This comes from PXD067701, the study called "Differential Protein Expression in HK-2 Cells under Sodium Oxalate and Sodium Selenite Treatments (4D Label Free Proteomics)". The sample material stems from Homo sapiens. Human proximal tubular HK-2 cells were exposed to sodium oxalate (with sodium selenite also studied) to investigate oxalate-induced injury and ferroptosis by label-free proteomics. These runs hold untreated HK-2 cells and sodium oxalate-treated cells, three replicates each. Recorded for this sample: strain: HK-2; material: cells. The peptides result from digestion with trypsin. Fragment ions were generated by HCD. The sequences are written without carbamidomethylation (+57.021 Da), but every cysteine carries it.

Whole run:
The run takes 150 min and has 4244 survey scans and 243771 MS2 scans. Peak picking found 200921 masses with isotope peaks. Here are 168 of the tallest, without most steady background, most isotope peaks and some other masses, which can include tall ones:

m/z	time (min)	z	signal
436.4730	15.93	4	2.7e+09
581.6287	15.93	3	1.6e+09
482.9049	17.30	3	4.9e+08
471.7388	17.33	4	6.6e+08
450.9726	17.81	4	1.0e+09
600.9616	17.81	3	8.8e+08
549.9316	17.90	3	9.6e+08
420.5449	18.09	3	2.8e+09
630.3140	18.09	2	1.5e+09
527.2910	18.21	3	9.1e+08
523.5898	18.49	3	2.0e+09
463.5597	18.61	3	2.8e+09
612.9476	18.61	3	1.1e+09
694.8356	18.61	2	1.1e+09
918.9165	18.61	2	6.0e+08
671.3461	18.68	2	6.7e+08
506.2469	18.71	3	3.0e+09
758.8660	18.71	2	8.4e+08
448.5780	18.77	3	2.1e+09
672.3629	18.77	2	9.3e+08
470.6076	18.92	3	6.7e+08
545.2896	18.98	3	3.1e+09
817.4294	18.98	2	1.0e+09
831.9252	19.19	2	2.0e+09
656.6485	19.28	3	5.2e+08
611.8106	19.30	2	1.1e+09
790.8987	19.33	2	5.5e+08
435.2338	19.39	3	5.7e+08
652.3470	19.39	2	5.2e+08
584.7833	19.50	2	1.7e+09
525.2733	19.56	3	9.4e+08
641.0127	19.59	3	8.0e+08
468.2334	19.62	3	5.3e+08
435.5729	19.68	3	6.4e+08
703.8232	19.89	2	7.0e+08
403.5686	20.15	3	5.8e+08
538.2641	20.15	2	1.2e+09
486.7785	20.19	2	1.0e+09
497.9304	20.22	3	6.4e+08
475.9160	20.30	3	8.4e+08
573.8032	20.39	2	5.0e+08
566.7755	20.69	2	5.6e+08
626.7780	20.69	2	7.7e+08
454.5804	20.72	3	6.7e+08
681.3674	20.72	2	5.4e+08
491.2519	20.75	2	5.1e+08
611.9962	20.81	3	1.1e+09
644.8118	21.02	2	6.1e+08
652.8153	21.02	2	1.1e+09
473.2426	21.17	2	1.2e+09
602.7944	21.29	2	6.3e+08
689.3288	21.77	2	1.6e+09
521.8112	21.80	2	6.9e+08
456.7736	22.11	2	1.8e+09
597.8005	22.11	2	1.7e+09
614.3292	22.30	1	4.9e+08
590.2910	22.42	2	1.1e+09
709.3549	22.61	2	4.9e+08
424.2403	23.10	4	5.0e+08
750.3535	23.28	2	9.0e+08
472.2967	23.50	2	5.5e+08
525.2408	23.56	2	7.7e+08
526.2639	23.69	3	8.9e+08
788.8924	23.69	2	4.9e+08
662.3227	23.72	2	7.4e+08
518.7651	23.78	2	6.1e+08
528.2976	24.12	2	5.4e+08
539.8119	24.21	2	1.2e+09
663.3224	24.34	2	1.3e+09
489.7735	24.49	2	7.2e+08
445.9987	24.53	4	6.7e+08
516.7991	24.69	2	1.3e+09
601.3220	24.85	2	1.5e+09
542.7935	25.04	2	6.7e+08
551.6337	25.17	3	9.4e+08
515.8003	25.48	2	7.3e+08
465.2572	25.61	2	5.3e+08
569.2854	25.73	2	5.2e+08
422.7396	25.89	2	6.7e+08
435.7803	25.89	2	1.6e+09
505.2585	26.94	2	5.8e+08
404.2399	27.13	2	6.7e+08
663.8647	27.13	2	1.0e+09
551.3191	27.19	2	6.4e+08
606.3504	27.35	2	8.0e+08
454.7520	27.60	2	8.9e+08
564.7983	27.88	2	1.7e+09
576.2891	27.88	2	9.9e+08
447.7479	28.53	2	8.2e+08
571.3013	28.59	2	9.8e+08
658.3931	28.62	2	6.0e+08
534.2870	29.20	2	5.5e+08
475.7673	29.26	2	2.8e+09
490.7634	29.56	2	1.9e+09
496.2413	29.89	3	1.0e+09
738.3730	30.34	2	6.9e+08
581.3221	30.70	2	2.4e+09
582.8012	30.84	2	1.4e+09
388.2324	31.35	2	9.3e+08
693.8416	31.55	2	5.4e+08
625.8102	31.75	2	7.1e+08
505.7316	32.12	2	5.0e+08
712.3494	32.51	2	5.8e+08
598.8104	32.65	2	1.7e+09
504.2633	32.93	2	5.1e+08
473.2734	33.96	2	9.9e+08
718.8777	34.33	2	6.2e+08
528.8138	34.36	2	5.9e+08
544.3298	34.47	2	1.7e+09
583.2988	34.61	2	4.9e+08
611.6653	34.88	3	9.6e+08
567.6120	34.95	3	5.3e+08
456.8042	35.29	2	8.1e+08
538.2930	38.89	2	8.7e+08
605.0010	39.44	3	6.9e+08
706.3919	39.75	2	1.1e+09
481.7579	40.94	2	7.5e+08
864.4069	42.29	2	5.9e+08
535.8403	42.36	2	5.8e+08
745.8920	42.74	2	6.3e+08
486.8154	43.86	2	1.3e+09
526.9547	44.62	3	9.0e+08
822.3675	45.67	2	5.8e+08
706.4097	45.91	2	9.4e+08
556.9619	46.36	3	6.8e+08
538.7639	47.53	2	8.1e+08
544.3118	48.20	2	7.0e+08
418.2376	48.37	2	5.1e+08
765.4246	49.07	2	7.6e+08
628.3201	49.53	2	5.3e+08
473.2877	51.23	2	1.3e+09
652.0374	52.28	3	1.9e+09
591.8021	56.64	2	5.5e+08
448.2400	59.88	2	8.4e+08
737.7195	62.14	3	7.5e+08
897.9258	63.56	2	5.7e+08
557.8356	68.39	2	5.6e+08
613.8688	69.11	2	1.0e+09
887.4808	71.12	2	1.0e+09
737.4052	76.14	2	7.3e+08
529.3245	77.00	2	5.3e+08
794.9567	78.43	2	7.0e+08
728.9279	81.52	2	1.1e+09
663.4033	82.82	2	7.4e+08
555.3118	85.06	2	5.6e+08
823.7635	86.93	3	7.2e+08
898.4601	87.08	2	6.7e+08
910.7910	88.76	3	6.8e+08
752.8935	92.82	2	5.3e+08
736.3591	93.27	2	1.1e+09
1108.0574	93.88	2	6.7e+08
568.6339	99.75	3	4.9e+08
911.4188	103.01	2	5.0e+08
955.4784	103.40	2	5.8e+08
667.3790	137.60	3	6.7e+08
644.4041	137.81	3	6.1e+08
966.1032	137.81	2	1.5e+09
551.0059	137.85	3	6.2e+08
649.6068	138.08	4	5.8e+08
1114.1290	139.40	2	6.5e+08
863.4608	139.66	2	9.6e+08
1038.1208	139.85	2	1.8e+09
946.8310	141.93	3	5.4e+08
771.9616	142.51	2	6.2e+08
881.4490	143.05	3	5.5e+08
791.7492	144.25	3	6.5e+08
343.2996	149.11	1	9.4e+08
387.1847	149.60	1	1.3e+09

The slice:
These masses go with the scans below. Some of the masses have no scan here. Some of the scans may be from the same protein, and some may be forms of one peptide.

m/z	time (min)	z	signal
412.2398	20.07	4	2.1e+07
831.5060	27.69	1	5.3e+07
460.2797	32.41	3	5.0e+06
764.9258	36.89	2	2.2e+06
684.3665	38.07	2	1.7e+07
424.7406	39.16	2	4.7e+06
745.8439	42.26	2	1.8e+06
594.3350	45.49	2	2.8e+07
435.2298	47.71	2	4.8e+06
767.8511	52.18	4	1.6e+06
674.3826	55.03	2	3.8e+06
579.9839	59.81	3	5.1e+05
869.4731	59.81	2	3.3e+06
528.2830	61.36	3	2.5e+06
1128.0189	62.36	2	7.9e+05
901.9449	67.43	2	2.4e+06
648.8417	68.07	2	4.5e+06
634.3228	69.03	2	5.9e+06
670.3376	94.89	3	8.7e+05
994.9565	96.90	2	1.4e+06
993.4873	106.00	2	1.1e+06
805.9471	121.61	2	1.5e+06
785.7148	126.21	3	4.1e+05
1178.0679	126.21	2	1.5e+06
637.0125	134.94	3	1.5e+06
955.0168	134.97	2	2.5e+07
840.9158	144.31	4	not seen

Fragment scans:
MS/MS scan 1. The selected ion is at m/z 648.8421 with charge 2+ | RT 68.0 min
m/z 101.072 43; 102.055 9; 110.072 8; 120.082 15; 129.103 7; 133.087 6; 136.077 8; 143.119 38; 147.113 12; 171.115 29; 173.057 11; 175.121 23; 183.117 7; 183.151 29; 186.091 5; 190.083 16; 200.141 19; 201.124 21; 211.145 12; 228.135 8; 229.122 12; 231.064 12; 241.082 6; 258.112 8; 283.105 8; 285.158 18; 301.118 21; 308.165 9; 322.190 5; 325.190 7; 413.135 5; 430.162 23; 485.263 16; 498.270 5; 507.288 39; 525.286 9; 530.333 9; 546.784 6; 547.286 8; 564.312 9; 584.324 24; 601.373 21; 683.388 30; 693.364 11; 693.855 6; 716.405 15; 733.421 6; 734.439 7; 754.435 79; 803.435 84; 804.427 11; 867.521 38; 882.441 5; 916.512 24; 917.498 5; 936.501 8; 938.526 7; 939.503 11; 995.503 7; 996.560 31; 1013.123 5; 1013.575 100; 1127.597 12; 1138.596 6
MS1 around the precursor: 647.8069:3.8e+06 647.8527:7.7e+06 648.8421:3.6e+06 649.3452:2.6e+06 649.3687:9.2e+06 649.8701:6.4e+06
Marked peaks: y1 +R at 175.121, y2 +F at 322.190, y4 +VY at 584.324, y5 +V at 683.388, y6 +A at 754.435, y7 +I at 867.521, y8 +E at 996.560, b2 +DG at 173.057, b3 +Q at 301.118, b4 +E at 430.162, b3-H2O at 283.105, b4-NH3 at 413.135, imm(Q) at 101.072, imm(E) at 102.055, imm(F) at 120.082, imm(Y) at 136.077
Best hit: DGQEIAVVYFR (0.99)
Protein: Glutathione synthetase (GSS, P48637)

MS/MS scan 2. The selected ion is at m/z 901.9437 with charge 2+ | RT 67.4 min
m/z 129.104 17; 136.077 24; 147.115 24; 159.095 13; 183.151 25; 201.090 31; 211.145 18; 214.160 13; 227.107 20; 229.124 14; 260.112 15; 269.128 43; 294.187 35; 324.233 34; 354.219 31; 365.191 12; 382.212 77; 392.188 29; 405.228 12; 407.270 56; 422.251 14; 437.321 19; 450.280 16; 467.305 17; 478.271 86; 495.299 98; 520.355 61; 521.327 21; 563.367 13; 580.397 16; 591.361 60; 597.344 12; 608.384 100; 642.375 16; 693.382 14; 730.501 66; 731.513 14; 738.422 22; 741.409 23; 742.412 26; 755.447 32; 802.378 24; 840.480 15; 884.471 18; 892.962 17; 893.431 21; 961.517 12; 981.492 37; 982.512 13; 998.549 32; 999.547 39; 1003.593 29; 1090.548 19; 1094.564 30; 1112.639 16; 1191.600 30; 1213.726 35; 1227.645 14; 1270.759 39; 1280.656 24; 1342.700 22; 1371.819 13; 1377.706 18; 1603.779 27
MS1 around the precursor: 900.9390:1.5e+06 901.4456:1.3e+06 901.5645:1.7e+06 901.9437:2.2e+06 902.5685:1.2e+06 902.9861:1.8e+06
Marked peaks: y1 +K at 147.115, y7 at 693.382, y10 +SNS at 981.492, y11 +L at 1094.564, y12 +W at 1280.656, b2 +DL at 229.124, b3 +Y at 392.188, y1-H2O at 129.104, parent-NH3(2+) at 893.431, imm(Y) at 136.077, imm(W) at 159.095
Best hit: DLYMWLSNSPHGPSAK (0.85)
Protein: Ribosome biogenesis protein BRX1 homolog (BRIX1, Q8TDN6)

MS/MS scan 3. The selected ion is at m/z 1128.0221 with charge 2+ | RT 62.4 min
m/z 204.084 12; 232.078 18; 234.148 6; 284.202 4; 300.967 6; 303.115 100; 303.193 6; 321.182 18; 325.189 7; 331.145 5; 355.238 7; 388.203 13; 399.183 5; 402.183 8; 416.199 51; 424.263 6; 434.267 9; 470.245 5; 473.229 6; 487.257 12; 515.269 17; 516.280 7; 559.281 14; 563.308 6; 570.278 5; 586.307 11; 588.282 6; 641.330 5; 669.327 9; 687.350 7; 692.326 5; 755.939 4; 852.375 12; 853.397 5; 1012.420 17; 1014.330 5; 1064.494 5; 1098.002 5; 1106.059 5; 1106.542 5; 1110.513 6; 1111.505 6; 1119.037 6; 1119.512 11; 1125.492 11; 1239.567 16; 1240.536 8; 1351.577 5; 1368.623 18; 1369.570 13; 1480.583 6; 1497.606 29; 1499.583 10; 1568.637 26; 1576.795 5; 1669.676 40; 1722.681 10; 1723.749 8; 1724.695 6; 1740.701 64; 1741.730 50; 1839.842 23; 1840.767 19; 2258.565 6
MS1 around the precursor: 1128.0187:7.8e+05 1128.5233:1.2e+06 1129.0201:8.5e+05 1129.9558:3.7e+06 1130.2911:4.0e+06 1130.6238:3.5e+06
Marked peaks: y2 +SK at 234.148, y3 +S at 321.182, y4 +L at 434.267, y5 +E at 563.308, y7 +CE at 852.375, y8 +C at 1012.420, y9 +L at 1125.492, y10 +N at 1239.567, y12 +EE at 1497.606, y13 +A at 1568.637, y14 +T at 1669.676, y16 +VA at 1839.842, b2 +CA at 232.078, b3 +A at 303.115, b4 +L at 416.199, b5 +V at 515.269, b6 +A at 586.307, b7 +T at 687.350, y11-NH3 at 1351.577, y12-NH3 at 1480.583, y15-NH3 at 1723.749, b7-H2O at 669.327, a2 at 204.084, a4 at 388.203, parent-NH3(2+) at 1119.512, internal-ALV at 284.202, internal-AALV at 355.238
Best hit: CAALVATAEENLCCEELSSK (0.99)
Protein: Telomere-associated protein RIF1 (RIF1, Q5UIP0)

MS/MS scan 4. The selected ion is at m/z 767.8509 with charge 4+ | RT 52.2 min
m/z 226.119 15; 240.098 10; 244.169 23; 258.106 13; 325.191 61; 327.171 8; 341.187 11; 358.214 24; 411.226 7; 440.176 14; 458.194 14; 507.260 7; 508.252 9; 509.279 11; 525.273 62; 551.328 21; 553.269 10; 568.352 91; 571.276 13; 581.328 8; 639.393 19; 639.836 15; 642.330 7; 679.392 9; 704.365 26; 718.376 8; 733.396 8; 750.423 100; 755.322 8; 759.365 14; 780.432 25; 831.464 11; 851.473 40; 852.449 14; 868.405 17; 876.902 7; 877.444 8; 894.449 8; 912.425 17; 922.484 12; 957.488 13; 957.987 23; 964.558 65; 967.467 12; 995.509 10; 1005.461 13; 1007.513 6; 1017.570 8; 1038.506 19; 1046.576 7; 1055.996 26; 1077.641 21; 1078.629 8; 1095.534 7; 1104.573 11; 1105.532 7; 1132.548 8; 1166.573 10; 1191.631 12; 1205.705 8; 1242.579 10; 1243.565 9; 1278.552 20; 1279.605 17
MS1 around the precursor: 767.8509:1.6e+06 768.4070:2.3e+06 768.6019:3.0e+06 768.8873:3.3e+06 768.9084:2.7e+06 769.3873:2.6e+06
Marked peaks: y7 at 894.449, y8 +T at 995.509, y9 +H at 1132.548, y13(2+) at 876.902, y14(2+) +A at 912.425, y15(2+) +W at 1005.461, y16(2+) +T at 1055.996, y17(2+) +V at 1105.532, y20(2+) +ADC at 1278.552, b2 +PQ at 226.119, b3 +T at 327.171, y13-NH3(2+) at 868.405
Best hit: PQTWADCVTWACHHWHTQYSNNIR (0.90)
Protein: Ubiquitin-like modifier-activating enzyme 1 (UBA1, P22314)

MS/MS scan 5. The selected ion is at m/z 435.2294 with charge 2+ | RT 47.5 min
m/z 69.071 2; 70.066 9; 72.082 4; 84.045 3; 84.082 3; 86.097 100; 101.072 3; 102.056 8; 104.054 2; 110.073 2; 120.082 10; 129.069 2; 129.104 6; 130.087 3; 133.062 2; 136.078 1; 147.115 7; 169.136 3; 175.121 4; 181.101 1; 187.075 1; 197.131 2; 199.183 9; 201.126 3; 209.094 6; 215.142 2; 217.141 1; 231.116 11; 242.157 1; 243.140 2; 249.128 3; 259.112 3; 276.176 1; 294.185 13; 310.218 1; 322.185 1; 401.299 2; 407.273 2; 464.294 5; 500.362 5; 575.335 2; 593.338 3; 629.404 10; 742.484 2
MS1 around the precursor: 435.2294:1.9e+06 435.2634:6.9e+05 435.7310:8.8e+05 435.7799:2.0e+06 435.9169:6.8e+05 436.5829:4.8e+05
Marked peaks: y1 +K at 147.115, y2 +F at 294.185, y3 +L at 407.273, y4 +G at 464.294, y5 +E at 593.338, y1-H2O at 129.104, y1-NH3 at 130.087, y2-H2O at 276.176, y5-H2O at 575.335, b2-H2O at 259.112, a1 at 102.056, a2 at 249.128, internal-EG at 187.075, imm(E-H2O) at 84.045, imm(K-NH3) at 84.082, imm(L/I) at 86.097, imm(F) at 120.082
Best hit: EFEGLFK (0.99)
Protein: Ubiquitin-like modifier-activating enzyme 1 (UBA1, P22314)

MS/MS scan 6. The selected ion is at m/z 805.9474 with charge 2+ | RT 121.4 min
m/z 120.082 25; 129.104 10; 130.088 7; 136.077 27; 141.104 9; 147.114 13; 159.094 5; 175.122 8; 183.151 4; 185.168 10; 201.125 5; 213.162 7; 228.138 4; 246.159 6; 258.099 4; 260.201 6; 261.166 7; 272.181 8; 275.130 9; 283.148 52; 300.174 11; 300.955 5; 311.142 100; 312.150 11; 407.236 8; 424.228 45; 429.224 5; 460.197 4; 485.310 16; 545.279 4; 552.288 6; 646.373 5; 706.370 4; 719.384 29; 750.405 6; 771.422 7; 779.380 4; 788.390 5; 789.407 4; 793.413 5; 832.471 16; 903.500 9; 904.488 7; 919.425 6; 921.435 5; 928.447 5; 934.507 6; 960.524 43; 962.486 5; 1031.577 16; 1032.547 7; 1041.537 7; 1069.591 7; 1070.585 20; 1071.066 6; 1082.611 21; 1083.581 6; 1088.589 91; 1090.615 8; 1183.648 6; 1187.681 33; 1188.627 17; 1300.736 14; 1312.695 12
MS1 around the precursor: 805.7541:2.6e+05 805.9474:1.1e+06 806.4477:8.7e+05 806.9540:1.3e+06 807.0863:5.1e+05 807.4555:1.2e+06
Marked peaks: y1 +K at 147.114, y2 +L at 260.201, y6 at 719.384, y7 +I at 832.471, y8 +A at 903.500, y9 +G at 960.524, y10 +A at 1031.577, y11 +G at 1088.589, y13 +LV at 1300.736, b2 +YF at 311.142, b3 +L at 424.228, y1-H2O at 129.104, y1-NH3 at 130.088, y11-H2O at 1070.585, a2 at 283.148, internal-LV-CO at 185.168, internal-LV at 213.162, internal-VGA at 228.138, imm(F) at 120.082, imm(Y) at 136.077
Best hit: YFLVGAGAIGCELLK (0.99)
Protein: Ubiquitin-like modifier-activating enzyme 1 (UBA1, P22314)

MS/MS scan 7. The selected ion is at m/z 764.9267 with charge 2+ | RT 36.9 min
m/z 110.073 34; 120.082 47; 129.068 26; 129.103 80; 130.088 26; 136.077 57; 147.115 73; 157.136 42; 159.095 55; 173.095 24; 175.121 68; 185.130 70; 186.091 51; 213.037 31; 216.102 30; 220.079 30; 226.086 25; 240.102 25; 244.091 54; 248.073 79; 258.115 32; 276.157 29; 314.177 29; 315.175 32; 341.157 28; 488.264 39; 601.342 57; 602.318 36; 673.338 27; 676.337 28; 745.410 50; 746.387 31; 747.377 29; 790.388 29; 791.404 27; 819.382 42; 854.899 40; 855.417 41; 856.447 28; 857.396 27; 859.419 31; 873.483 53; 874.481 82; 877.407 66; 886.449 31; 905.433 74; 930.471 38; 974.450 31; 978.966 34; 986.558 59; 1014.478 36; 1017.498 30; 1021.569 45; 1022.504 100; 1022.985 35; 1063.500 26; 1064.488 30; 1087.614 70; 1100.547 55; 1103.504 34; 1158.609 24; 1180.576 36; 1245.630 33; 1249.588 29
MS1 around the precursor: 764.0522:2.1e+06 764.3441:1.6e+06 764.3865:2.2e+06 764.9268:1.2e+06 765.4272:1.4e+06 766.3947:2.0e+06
Marked peaks: y1 +K at 147.115, y2 +E at 276.157, y6 at 745.410, y7 +Q at 873.483, y8 +L at 986.558, y9 +T at 1087.614, b2 +IA at 185.130, b3 +E at 314.177, y1-H2O at 129.103, y1-NH3 at 130.088, y7-NH3 at 856.447, a2 at 157.136
Best hit: IAEQTLQENLIEK (0.99)
Protein: Telomere-associated protein RIF1 (RIF1, Q5UIP0)

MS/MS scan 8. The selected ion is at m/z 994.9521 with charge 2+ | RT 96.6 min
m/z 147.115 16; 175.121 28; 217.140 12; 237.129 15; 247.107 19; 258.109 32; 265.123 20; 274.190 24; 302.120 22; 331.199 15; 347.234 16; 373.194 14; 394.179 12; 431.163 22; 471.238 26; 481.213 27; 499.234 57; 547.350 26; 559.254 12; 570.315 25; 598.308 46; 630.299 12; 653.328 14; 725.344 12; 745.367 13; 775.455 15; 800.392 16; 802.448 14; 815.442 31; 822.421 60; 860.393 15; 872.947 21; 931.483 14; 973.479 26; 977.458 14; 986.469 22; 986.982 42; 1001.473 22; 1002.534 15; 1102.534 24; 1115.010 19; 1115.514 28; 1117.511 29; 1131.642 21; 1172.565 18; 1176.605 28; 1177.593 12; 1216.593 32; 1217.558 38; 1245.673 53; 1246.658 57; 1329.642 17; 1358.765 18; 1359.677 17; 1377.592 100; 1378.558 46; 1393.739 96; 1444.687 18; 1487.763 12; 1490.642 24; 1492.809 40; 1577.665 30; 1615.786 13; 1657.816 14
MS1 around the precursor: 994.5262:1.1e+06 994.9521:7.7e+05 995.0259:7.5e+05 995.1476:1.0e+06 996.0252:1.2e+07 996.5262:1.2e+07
Marked peaks: y1 +R at 175.121, y5 at 653.328, y6 +F at 800.392, y8 +SN at 1001.473, y9 +T at 1102.534, y10 +D at 1217.558, y11 +C at 1377.592, y12 +I at 1490.642, y13 +S at 1577.665, b2 +YT at 265.123, b2-H2O at 247.107, b3-H2O at 394.179, b4-H2O at 481.213, a2 at 237.129
Best hit: YTFSICDTSNFSDYIR (0.99)
Protein: Ubiquitin-like modifier-activating enzyme 1 (UBA1, P22314)

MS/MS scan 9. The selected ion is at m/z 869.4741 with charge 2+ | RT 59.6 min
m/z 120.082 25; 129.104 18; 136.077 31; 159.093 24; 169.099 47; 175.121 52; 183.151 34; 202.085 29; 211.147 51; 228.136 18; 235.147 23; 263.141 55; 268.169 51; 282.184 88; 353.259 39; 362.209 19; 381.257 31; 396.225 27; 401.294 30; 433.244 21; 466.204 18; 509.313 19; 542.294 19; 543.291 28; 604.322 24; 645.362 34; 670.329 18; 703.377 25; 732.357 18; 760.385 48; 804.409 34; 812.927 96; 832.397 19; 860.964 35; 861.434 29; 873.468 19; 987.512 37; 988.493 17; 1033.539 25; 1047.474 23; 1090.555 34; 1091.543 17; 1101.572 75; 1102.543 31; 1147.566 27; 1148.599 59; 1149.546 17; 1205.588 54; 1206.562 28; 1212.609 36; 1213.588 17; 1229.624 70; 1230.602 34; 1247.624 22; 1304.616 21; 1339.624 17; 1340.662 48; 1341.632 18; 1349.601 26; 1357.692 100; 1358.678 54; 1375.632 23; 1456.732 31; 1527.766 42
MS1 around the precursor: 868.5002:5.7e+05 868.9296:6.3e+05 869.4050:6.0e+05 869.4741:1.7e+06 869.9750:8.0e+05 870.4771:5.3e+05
Marked peaks: y1 +R at 175.121, y3 +LI at 401.294, y5 +ED at 645.362, y6 +D at 760.385, y7 +L at 873.468, y8 +N at 987.512, y9 +N at 1101.572, y10 +Q at 1229.624, y11 +Q at 1357.692, y12 +V at 1456.732, y13 +A at 1527.766, y14(2+) +P at 812.927, b2 +LP at 211.147, b3 +A at 282.184, b4 +V at 381.257, b5 +Q at 509.313, y10-NH3 at 1212.609, y11-NH3 at 1340.662, y11-H2O(2+) at 670.329, y14-NH3(2+) at 804.409, b11-NH3 at 1205.588, a2 at 183.151, a4 at 353.259, parent-NH3(2+) at 860.964, internal-PA at 169.099, internal-VQ at 228.136, internal-PAV at 268.169, internal-PAVQ at 396.225
Best hit: LPAVQQNNLDEDLIR (0.99)
Protein: Ubiquitin-like modifier-activating enzyme 1 (UBA1, P22314)

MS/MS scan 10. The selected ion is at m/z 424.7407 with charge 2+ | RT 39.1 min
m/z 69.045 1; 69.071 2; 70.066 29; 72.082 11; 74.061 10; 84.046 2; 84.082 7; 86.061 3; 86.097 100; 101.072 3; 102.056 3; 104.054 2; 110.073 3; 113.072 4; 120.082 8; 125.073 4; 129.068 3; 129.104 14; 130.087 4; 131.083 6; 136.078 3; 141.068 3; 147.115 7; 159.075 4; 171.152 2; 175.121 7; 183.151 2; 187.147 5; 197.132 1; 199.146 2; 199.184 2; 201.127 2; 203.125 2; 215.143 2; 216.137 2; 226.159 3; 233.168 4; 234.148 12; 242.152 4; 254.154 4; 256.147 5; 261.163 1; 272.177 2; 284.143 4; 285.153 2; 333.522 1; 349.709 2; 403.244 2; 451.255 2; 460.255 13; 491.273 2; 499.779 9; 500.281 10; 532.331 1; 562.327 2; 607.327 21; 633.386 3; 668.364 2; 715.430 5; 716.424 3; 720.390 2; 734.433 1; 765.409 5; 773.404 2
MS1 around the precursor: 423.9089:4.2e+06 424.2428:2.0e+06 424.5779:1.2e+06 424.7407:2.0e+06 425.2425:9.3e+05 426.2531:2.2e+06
Marked peaks: y1 +R at 175.121, y2 +P at 272.177, y4 +ST at 460.255, y5 +F at 607.327, b2 +QI at 242.152, a1 at 101.072, internal-IF-CO at 233.168, internal-IF at 261.163, imm(P) at 70.066, imm(T) at 74.061, imm(Q-NH3) at 84.046, imm(L/I) at 86.097, imm(F) at 120.082
Best hit: QIFSTPR (0.95)
Protein: Ribosome biogenesis protein BRX1 homolog (BRIX1, Q8TDN6)

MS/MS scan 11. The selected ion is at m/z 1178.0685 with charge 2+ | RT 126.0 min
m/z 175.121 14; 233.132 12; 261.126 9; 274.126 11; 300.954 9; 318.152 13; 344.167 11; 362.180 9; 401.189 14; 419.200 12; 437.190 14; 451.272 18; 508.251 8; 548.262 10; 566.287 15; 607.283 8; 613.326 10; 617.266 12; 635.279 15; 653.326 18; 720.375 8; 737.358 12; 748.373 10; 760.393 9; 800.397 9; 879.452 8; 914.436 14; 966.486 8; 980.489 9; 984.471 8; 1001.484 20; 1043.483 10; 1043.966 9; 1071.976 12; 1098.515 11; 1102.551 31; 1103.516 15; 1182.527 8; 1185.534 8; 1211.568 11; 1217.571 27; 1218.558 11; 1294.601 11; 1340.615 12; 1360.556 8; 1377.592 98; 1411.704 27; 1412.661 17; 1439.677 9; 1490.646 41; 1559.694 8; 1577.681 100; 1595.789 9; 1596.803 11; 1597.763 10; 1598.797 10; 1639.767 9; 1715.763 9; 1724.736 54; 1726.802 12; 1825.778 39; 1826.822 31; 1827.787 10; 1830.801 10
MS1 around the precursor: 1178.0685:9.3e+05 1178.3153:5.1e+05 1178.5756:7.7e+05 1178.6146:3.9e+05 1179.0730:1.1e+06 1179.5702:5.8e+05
Compared with scan 8, the neutral mass is about 366.23 Da heavier. Shared peaks include that scan's y1, y5, y6, y8, y11, y12 and y13.
Marked peaks: y1 +R at 175.121, y3 +YI at 451.272, y4 +D at 566.287, y5 +S at 653.326, y6 +F at 800.397, y7 +N at 914.436, y8 +S at 1001.484, y11 +CDT at 1377.592, y12 +I at 1490.646, y13 +S at 1577.681, y14 +F at 1724.736, y15 +T at 1825.778, y17(2+) +PY at 1043.483, y18(2+) +G at 1071.976, y11-NH3 at 1360.556, y13-H2O at 1559.694, b6-H2O at 613.326, b7-H2O at 760.393, internal-PY at 261.126
Best hit: VLGPYTFSICDTSNFSDYIR (0.99)
Protein: Ubiquitin-like modifier-activating enzyme 1 (UBA1, P22314)

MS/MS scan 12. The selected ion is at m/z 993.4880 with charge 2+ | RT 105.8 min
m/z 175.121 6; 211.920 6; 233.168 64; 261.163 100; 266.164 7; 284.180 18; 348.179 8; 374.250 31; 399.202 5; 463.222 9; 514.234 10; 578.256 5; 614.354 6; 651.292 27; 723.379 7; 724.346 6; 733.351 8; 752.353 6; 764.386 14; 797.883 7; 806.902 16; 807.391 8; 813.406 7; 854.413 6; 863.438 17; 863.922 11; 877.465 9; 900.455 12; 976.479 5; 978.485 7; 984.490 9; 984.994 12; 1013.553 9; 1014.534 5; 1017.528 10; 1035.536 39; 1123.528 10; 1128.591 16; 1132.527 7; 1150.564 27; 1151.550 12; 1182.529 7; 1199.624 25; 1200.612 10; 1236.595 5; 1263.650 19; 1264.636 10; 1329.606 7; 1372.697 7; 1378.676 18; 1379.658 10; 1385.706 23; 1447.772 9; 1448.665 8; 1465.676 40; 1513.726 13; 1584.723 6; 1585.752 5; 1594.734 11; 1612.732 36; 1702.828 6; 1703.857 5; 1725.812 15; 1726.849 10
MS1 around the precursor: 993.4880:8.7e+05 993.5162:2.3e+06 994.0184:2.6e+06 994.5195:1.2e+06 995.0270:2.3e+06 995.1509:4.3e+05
Marked peaks: y1 +R at 175.121, y7 at 900.455, y8 +L at 1013.553, y9 +D at 1128.591, y10 +A at 1199.624, y11 +W at 1385.706, y12 +Q at 1513.726, y15-NH3 at 1725.812, y15-NH3(2+) at 863.438, parent-H2O(2+) at 984.490, parent-H2O(2+) M+1 at 984.994
Best hit: DQGTAQWADLSSQFYLR (0.80)
Protein: Ubiquitin-like modifier-activating enzyme 1 (UBA1, P22314), if the peptide is right

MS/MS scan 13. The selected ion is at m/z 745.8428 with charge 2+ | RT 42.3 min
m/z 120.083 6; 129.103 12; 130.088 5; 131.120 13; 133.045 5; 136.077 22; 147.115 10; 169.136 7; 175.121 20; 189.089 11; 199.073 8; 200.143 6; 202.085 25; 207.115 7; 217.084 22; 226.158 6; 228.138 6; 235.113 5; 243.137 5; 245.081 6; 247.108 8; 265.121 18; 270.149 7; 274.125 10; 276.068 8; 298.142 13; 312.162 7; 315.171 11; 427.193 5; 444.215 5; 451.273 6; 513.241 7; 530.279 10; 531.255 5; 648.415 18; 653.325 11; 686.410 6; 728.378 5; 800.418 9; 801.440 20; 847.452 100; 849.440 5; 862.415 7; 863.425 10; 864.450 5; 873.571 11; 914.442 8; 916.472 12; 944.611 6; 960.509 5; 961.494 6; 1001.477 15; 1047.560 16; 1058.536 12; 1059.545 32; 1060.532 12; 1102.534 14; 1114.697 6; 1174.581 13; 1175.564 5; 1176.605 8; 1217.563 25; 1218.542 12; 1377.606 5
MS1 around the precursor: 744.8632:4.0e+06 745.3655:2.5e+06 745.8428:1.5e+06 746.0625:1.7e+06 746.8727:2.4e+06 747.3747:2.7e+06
Relative to scan 8, the neutral mass is about 498.22 Da lighter. Recurring here: that scan's y1, y5, y8, y9, y10 and y11.
Marked peaks: y1 +R at 175.121, y3 +YI at 451.273, y5 +SD at 653.325, y6 +F at 800.418, y7 +N at 914.442, y8 +S at 1001.477, y9 +T at 1102.534, y10 +D at 1217.563, y11 +C at 1377.606, b2 +IC at 274.125, imm(F) at 120.083, imm(C(cam)) at 133.045, imm(Y) at 136.077
Best hit: ICDTSNFSDYIR (0.99)
Protein: Ubiquitin-like modifier-activating enzyme 1 (UBA1, P22314)

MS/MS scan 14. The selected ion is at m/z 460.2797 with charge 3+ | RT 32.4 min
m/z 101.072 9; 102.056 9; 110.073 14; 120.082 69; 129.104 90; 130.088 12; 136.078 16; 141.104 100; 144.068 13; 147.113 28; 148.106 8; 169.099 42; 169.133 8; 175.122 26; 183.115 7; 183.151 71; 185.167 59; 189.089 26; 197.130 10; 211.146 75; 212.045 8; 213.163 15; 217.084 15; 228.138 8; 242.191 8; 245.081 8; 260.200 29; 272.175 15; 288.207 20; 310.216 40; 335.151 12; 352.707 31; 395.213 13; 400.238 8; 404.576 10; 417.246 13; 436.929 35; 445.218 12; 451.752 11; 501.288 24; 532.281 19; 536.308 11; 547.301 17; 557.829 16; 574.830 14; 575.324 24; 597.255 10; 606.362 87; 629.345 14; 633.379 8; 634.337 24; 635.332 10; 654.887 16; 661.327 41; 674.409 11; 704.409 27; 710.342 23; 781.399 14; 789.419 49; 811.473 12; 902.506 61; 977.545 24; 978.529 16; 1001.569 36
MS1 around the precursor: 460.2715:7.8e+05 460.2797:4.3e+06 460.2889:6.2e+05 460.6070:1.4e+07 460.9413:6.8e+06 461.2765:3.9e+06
Marked peaks: y1 +K at 147.113, y2 +L at 260.200, y6 at 674.409, y7 +H at 811.473, y11(2+) at 633.379, b2 +LV at 213.163, y1-H2O at 129.104, y1-NH3 at 130.088, y10-H2O(2+) at 574.830, y10-NH3(2+) at 575.324, b7-NH3 at 789.419, b7-NH3(2+) at 395.213, b8-NH3 at 902.506, b8-NH3(2+) at 451.752, a2 at 185.167, imm(Q) at 101.072, imm(E) at 102.056, imm(H) at 110.073
Best hit: LVQNIHTLAELK (0.75)
Protein: Ribosome biogenesis protein BRX1 homolog (BRIX1, Q8TDN6), if the peptide is right

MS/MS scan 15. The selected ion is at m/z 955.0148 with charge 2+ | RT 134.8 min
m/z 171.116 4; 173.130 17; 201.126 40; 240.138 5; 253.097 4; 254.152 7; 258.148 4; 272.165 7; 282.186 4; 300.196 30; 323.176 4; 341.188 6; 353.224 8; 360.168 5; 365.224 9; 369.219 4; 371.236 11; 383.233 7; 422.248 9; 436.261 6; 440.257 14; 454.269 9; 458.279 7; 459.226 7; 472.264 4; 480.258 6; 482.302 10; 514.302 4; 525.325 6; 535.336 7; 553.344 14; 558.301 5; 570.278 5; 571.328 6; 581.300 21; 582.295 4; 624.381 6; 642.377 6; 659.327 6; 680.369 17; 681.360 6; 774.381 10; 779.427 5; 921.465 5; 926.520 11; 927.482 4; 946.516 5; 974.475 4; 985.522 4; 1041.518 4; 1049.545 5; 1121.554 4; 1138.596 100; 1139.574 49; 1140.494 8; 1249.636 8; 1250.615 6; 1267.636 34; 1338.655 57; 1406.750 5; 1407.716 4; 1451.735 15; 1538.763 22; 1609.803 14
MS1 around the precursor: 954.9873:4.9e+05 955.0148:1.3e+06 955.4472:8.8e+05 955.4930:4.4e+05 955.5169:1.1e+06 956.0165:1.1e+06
Marked peaks: y3 +FAK at 365.224, y4 +D at 480.258, y5 +T at 581.300, y6 +V at 680.369, y7 +V at 779.427, y8 +F at 926.520, y9 +D at 1041.518, y10 +P at 1138.596, y11 +E at 1267.636, y12 +A at 1338.655, y13 +L at 1451.735, y14 +S at 1538.763, y15 +A at 1609.803, b2 +SL at 201.126, b3 +V at 300.196, b4 +A at 371.236, b7 +SLA at 642.377, y10-NH3 at 1121.554, y11-H2O at 1249.636, y11-NH3 at 1250.615, b3-H2O at 282.186, b4-H2O at 353.224, b5-H2O at 440.257, b6-H2O at 553.344, b7-H2O at 624.381, a2 at 173.130, parent-NH3(2+) at 946.516, internal-VA at 171.116, internal-VAS-H2O at 240.138, internal-ASL-H2O at 254.152, internal-VAS at 258.148, internal-ASL at 272.165, internal-PDFV at 459.226, internal-PDFVV at 558.301
Best hit: SLVASLAEPDFVVTDFAK (0.99)
Protein: Ubiquitin-like modifier-activating enzyme 1 (UBA1, P22314)

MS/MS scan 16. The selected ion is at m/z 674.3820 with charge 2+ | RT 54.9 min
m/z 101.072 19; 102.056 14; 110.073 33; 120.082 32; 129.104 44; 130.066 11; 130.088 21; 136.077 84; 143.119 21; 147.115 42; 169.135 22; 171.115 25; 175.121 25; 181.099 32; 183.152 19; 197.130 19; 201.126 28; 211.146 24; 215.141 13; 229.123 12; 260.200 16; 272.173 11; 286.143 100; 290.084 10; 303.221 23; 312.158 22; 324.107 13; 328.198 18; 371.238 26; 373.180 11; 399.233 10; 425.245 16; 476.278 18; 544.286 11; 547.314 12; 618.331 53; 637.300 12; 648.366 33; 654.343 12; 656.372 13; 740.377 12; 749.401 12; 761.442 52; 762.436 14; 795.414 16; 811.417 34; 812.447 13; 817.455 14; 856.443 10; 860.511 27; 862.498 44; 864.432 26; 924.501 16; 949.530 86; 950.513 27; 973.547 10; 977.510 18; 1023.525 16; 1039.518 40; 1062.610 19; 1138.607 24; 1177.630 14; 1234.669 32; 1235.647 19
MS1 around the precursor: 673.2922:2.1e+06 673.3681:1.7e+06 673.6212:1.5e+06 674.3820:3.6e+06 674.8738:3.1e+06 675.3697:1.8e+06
Marked peaks: y1 +K at 147.115, y2 +I at 260.200, y4 +SE at 476.278, y5 +A at 547.314, y6 +T at 648.366, y7 +L at 761.442, y8 +T at 862.498, y9 +S at 949.530, y10 +L at 1062.610, y11 +D at 1177.630, y12 +G at 1234.669, b2 +IG at 171.115, b3 +D at 286.143, b4 +L at 399.233, y1-H2O at 129.104, y1-NH3 at 130.088, y3-H2O at 371.238, a2 at 143.119, imm(E) at 102.056
Best hit: IGDLSTLTASEIK (0.99)
Protein: Telomere-associated protein RIF1 (RIF1, Q5UIP0)

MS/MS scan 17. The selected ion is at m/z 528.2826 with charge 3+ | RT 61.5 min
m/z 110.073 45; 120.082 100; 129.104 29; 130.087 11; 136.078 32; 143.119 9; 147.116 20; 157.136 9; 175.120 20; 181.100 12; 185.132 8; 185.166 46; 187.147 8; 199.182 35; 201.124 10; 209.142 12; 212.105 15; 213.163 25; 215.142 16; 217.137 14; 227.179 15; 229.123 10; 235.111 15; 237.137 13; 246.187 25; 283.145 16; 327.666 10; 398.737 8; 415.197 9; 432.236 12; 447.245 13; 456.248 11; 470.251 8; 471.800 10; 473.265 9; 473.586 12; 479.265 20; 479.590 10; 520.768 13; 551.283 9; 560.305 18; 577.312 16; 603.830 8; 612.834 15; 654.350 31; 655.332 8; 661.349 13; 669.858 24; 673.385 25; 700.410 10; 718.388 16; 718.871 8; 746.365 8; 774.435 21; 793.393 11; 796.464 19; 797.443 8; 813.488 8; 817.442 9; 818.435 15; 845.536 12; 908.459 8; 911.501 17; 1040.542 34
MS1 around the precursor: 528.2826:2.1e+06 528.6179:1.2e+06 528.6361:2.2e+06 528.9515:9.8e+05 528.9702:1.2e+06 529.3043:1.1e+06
Marked peaks: y1 +R at 175.120, y3 +WA at 432.236, y4 +Q at 560.305, y5 +L at 673.385, y6 +T at 774.435, y7 +H at 911.501, y7(2+) at 456.248, y8 +E at 1040.542, y8(2+) at 520.768, y9(2+) +I at 577.312, y10(2+) +A at 612.834, y11(2+) +N at 669.858, y12(2+) +P at 718.388, y7-H2O(2+) at 447.245, y10-H2O(2+) at 603.830, y11-NH3(2+) at 661.349, a2 at 217.137, internal-AI-CO at 157.136, internal-AI at 185.132, internal-TL-CO at 187.147, internal-PN at 212.105, internal-TL at 215.142, internal-PNA at 283.145, imm(H) at 110.073, imm(F) at 120.082
Best hit: FPNAIEHTLQWAR (0.99)
Protein: Ubiquitin-like modifier-activating enzyme 1 (UBA1, P22314)

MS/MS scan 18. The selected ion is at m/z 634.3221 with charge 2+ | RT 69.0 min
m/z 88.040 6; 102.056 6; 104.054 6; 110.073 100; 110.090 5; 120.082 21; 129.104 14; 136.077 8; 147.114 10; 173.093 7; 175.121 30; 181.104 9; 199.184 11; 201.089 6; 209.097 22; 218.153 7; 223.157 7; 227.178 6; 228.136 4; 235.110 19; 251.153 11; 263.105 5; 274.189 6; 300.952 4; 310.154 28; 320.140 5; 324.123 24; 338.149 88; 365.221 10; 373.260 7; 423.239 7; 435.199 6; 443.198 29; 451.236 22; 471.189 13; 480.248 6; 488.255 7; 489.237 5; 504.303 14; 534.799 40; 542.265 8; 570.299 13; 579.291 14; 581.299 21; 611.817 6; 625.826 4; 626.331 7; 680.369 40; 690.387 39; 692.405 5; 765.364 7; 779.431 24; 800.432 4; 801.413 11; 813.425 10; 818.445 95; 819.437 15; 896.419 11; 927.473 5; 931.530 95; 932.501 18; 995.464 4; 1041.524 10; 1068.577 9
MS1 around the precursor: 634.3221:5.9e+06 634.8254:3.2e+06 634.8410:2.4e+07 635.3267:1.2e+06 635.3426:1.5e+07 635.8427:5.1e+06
Compared with scan 15, the neutral mass is about 641.39 Da lighter. The peaks in common include that scan's y3, y4, y5, y6, y7 and y9.
Marked peaks: y1 +K at 147.114, y2 +A at 218.153, y3 +F at 365.221, y4 +D at 480.248, y5 +T at 581.299, y6 +V at 680.369, y7 +V at 779.431, y9 +DF at 1041.524, y1-H2O at 129.104, b2-H2O at 209.097, b3-H2O at 324.123, b4-H2O at 471.189, a1 at 102.056, imm(D) at 88.040, imm(F) at 120.082
Best hit: EPDFVVTDFAK (0.99)
Protein: Ubiquitin-like modifier-activating enzyme 1 (UBA1, P22314)

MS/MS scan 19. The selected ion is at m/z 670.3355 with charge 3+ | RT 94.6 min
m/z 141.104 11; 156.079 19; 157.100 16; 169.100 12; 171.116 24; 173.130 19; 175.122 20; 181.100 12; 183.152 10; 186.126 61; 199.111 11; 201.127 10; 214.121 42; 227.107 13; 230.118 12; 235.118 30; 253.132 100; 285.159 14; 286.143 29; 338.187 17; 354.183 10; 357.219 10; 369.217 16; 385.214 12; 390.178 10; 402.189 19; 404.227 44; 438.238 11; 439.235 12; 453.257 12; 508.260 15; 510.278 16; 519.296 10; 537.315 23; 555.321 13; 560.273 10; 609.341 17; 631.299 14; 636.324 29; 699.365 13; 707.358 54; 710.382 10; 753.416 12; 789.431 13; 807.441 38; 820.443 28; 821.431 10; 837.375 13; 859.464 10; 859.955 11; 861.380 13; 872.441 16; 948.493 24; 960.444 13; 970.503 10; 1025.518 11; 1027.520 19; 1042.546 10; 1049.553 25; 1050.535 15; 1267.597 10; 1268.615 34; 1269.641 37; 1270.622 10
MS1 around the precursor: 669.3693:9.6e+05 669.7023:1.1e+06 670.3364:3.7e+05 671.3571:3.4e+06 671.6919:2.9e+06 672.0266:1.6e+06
Marked peaks: y1 +R at 175.122, y4 +TTM at 508.260, y5 +Q at 636.324, y6 +A at 707.358, y6(2+) at 354.183, y7 +L at 820.443, y8 +Q at 948.493, y9 +T at 1049.553, b2 +GV at 157.100, b3 +E at 286.143, b8 at 861.380, b9 +V at 960.444
Best hit: GVEDPEYAVTQLAQTTMR (0.99)
Protein: Stomatin-like protein 2, mitochondrial (STOML2, Q9UJZ1)

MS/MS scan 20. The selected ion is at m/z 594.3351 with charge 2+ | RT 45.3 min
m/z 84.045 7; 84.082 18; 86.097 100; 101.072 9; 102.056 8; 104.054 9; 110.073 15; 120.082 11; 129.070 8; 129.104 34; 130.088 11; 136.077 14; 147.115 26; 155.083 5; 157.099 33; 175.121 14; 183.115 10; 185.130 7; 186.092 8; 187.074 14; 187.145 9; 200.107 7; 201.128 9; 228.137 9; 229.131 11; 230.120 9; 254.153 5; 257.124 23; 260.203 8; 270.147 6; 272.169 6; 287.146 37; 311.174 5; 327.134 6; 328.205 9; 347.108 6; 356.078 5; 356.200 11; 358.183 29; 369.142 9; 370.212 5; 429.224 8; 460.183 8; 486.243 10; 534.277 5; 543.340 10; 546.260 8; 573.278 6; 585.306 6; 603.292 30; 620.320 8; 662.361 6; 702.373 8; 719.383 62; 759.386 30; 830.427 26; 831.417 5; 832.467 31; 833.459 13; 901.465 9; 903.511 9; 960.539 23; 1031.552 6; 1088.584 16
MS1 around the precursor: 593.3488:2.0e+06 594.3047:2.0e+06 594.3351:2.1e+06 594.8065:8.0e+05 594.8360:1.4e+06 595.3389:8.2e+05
Relative to scan 6, the neutral mass is about 423.22 Da lighter. The peaks in common include that scan's y1, y2, y6, y7, y8 and y11.
Marked peaks: y1 +K at 147.115, y2 +L at 260.203, y5 +CEL at 662.361, y6 +G at 719.383, y7 +I at 832.467, y8 +A at 903.511, y11 +GAG at 1088.584, b2 +VG at 157.099, b3 +A at 228.137, b5 +GA at 356.200, y1-NH3 at 130.088, a2 at 129.104, internal-AGA at 200.107, internal-GCE at 347.108, imm(E-H2O) at 84.045, imm(K-NH3) at 84.082, imm(L/I) at 86.097, imm(E) at 102.056
Best hit: VGAGAIGCELLK (0.99)
Protein: Ubiquitin-like modifier-activating enzyme 1 (UBA1, P22314) (or a close relative)

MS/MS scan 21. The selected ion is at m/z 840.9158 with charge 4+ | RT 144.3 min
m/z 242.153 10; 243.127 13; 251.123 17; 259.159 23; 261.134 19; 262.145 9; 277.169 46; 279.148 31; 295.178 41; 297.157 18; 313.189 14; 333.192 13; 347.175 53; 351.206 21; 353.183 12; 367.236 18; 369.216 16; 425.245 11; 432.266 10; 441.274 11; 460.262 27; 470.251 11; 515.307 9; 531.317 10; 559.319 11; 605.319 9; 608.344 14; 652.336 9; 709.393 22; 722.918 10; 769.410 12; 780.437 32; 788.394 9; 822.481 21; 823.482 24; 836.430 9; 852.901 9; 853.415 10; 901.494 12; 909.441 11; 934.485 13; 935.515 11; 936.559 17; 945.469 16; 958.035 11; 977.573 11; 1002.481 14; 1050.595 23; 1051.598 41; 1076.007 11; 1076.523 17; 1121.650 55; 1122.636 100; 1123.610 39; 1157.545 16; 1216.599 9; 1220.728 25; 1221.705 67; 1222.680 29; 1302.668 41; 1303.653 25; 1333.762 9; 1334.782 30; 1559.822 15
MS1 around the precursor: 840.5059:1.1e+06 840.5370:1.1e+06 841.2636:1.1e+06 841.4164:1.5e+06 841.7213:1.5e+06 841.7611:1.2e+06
Marked peaks: y2 +DK at 262.145, y5 +LTE at 605.319, y11 at 1302.668, y13(2+) +CL at 788.394, y14(2+) +E at 852.901, y15(2+) +L at 909.441, y17(2+) +DA at 1002.481, y18(2+) +F at 1076.007, y19(2+) +Y at 1157.545, a2 at 251.123
Best hit: FMPIMQWLYFDALECLPEDKEVLTEDK (0.90)
Protein: Ubiquitin-like modifier-activating enzyme 1 (UBA1, P22314)

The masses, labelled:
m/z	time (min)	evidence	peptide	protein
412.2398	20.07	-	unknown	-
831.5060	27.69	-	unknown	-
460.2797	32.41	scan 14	LVQNIHTLAELK (uncertain)	BRIX1, if the peptide is right
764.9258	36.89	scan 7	IAEQTLQENLIEK	RIF1
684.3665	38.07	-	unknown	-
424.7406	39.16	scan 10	QIFSTPR	BRIX1
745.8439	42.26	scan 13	ICDTSNFSDYIR	UBA1
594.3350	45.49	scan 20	VGAGAIGCELLK	UBA1 (or a close relative)
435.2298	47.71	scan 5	EFEGLFK	UBA1
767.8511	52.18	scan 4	PQTWADCVTWACHHWHTQYSNNIR	UBA1
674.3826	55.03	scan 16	IGDLSTLTASEIK	RIF1
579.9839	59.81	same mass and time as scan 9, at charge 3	LPAVQQNNLDEDLIR	UBA1
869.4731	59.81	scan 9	LPAVQQNNLDEDLIR	UBA1
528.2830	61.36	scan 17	FPNAIEHTLQWAR	UBA1
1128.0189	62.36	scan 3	CAALVATAEENLCCEELSSK	RIF1
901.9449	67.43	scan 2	DLYMWLSNSPHGPSAK	BRIX1
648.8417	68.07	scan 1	DGQEIAVVYFR	GSS
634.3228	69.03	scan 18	EPDFVVTDFAK	UBA1
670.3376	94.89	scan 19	GVEDPEYAVTQLAQTTMR	STOML2
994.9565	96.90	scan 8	YTFSICDTSNFSDYIR	UBA1
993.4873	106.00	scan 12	DQGTAQWADLSSQFYLR (uncertain)	UBA1, if the peptide is right
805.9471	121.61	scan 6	YFLVGAGAIGCELLK	UBA1
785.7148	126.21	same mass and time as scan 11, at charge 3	VLGPYTFSICDTSNFSDYIR	UBA1
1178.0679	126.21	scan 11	VLGPYTFSICDTSNFSDYIR	UBA1
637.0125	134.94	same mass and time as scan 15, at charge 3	SLVASLAEPDFVVTDFAK	UBA1
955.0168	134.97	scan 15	SLVASLAEPDFVVTDFAK	UBA1
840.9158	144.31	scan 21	FMPIMQWLYFDALECLPEDKEVLTEDK	UBA1

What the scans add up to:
- Scans 2 and 10: 2 peptides of Ribosome biogenesis protein BRX1 homolog (BRIX1, Q8TDN6). These scans cover residues 125-140 and 187-193 of its 353 residues. Scan 14 may belong here too.
- Scans 3, 7 and 16: 3 peptides of Telomere-associated protein RIF1 (RIF1, Q5UIP0). These scans cover residues 718-737, 1469-1481 and 2330-2342 of its 2472 residues.
- Scans 4, 5, 6, 8, 9, 11, 13, 15, 17, 18, 20 and 21: 12 peptides of Ubiquitin-like modifier-activating enzyme 1 (UBA1, P22314). These scans cover residues 269-288, 305-322, 370-384, 417-443, 471-485, 637-649, 651-657 and 700-723 of its 1058 residues. 1 of the peptides could also come from a close relative. Scan 12 may belong here too.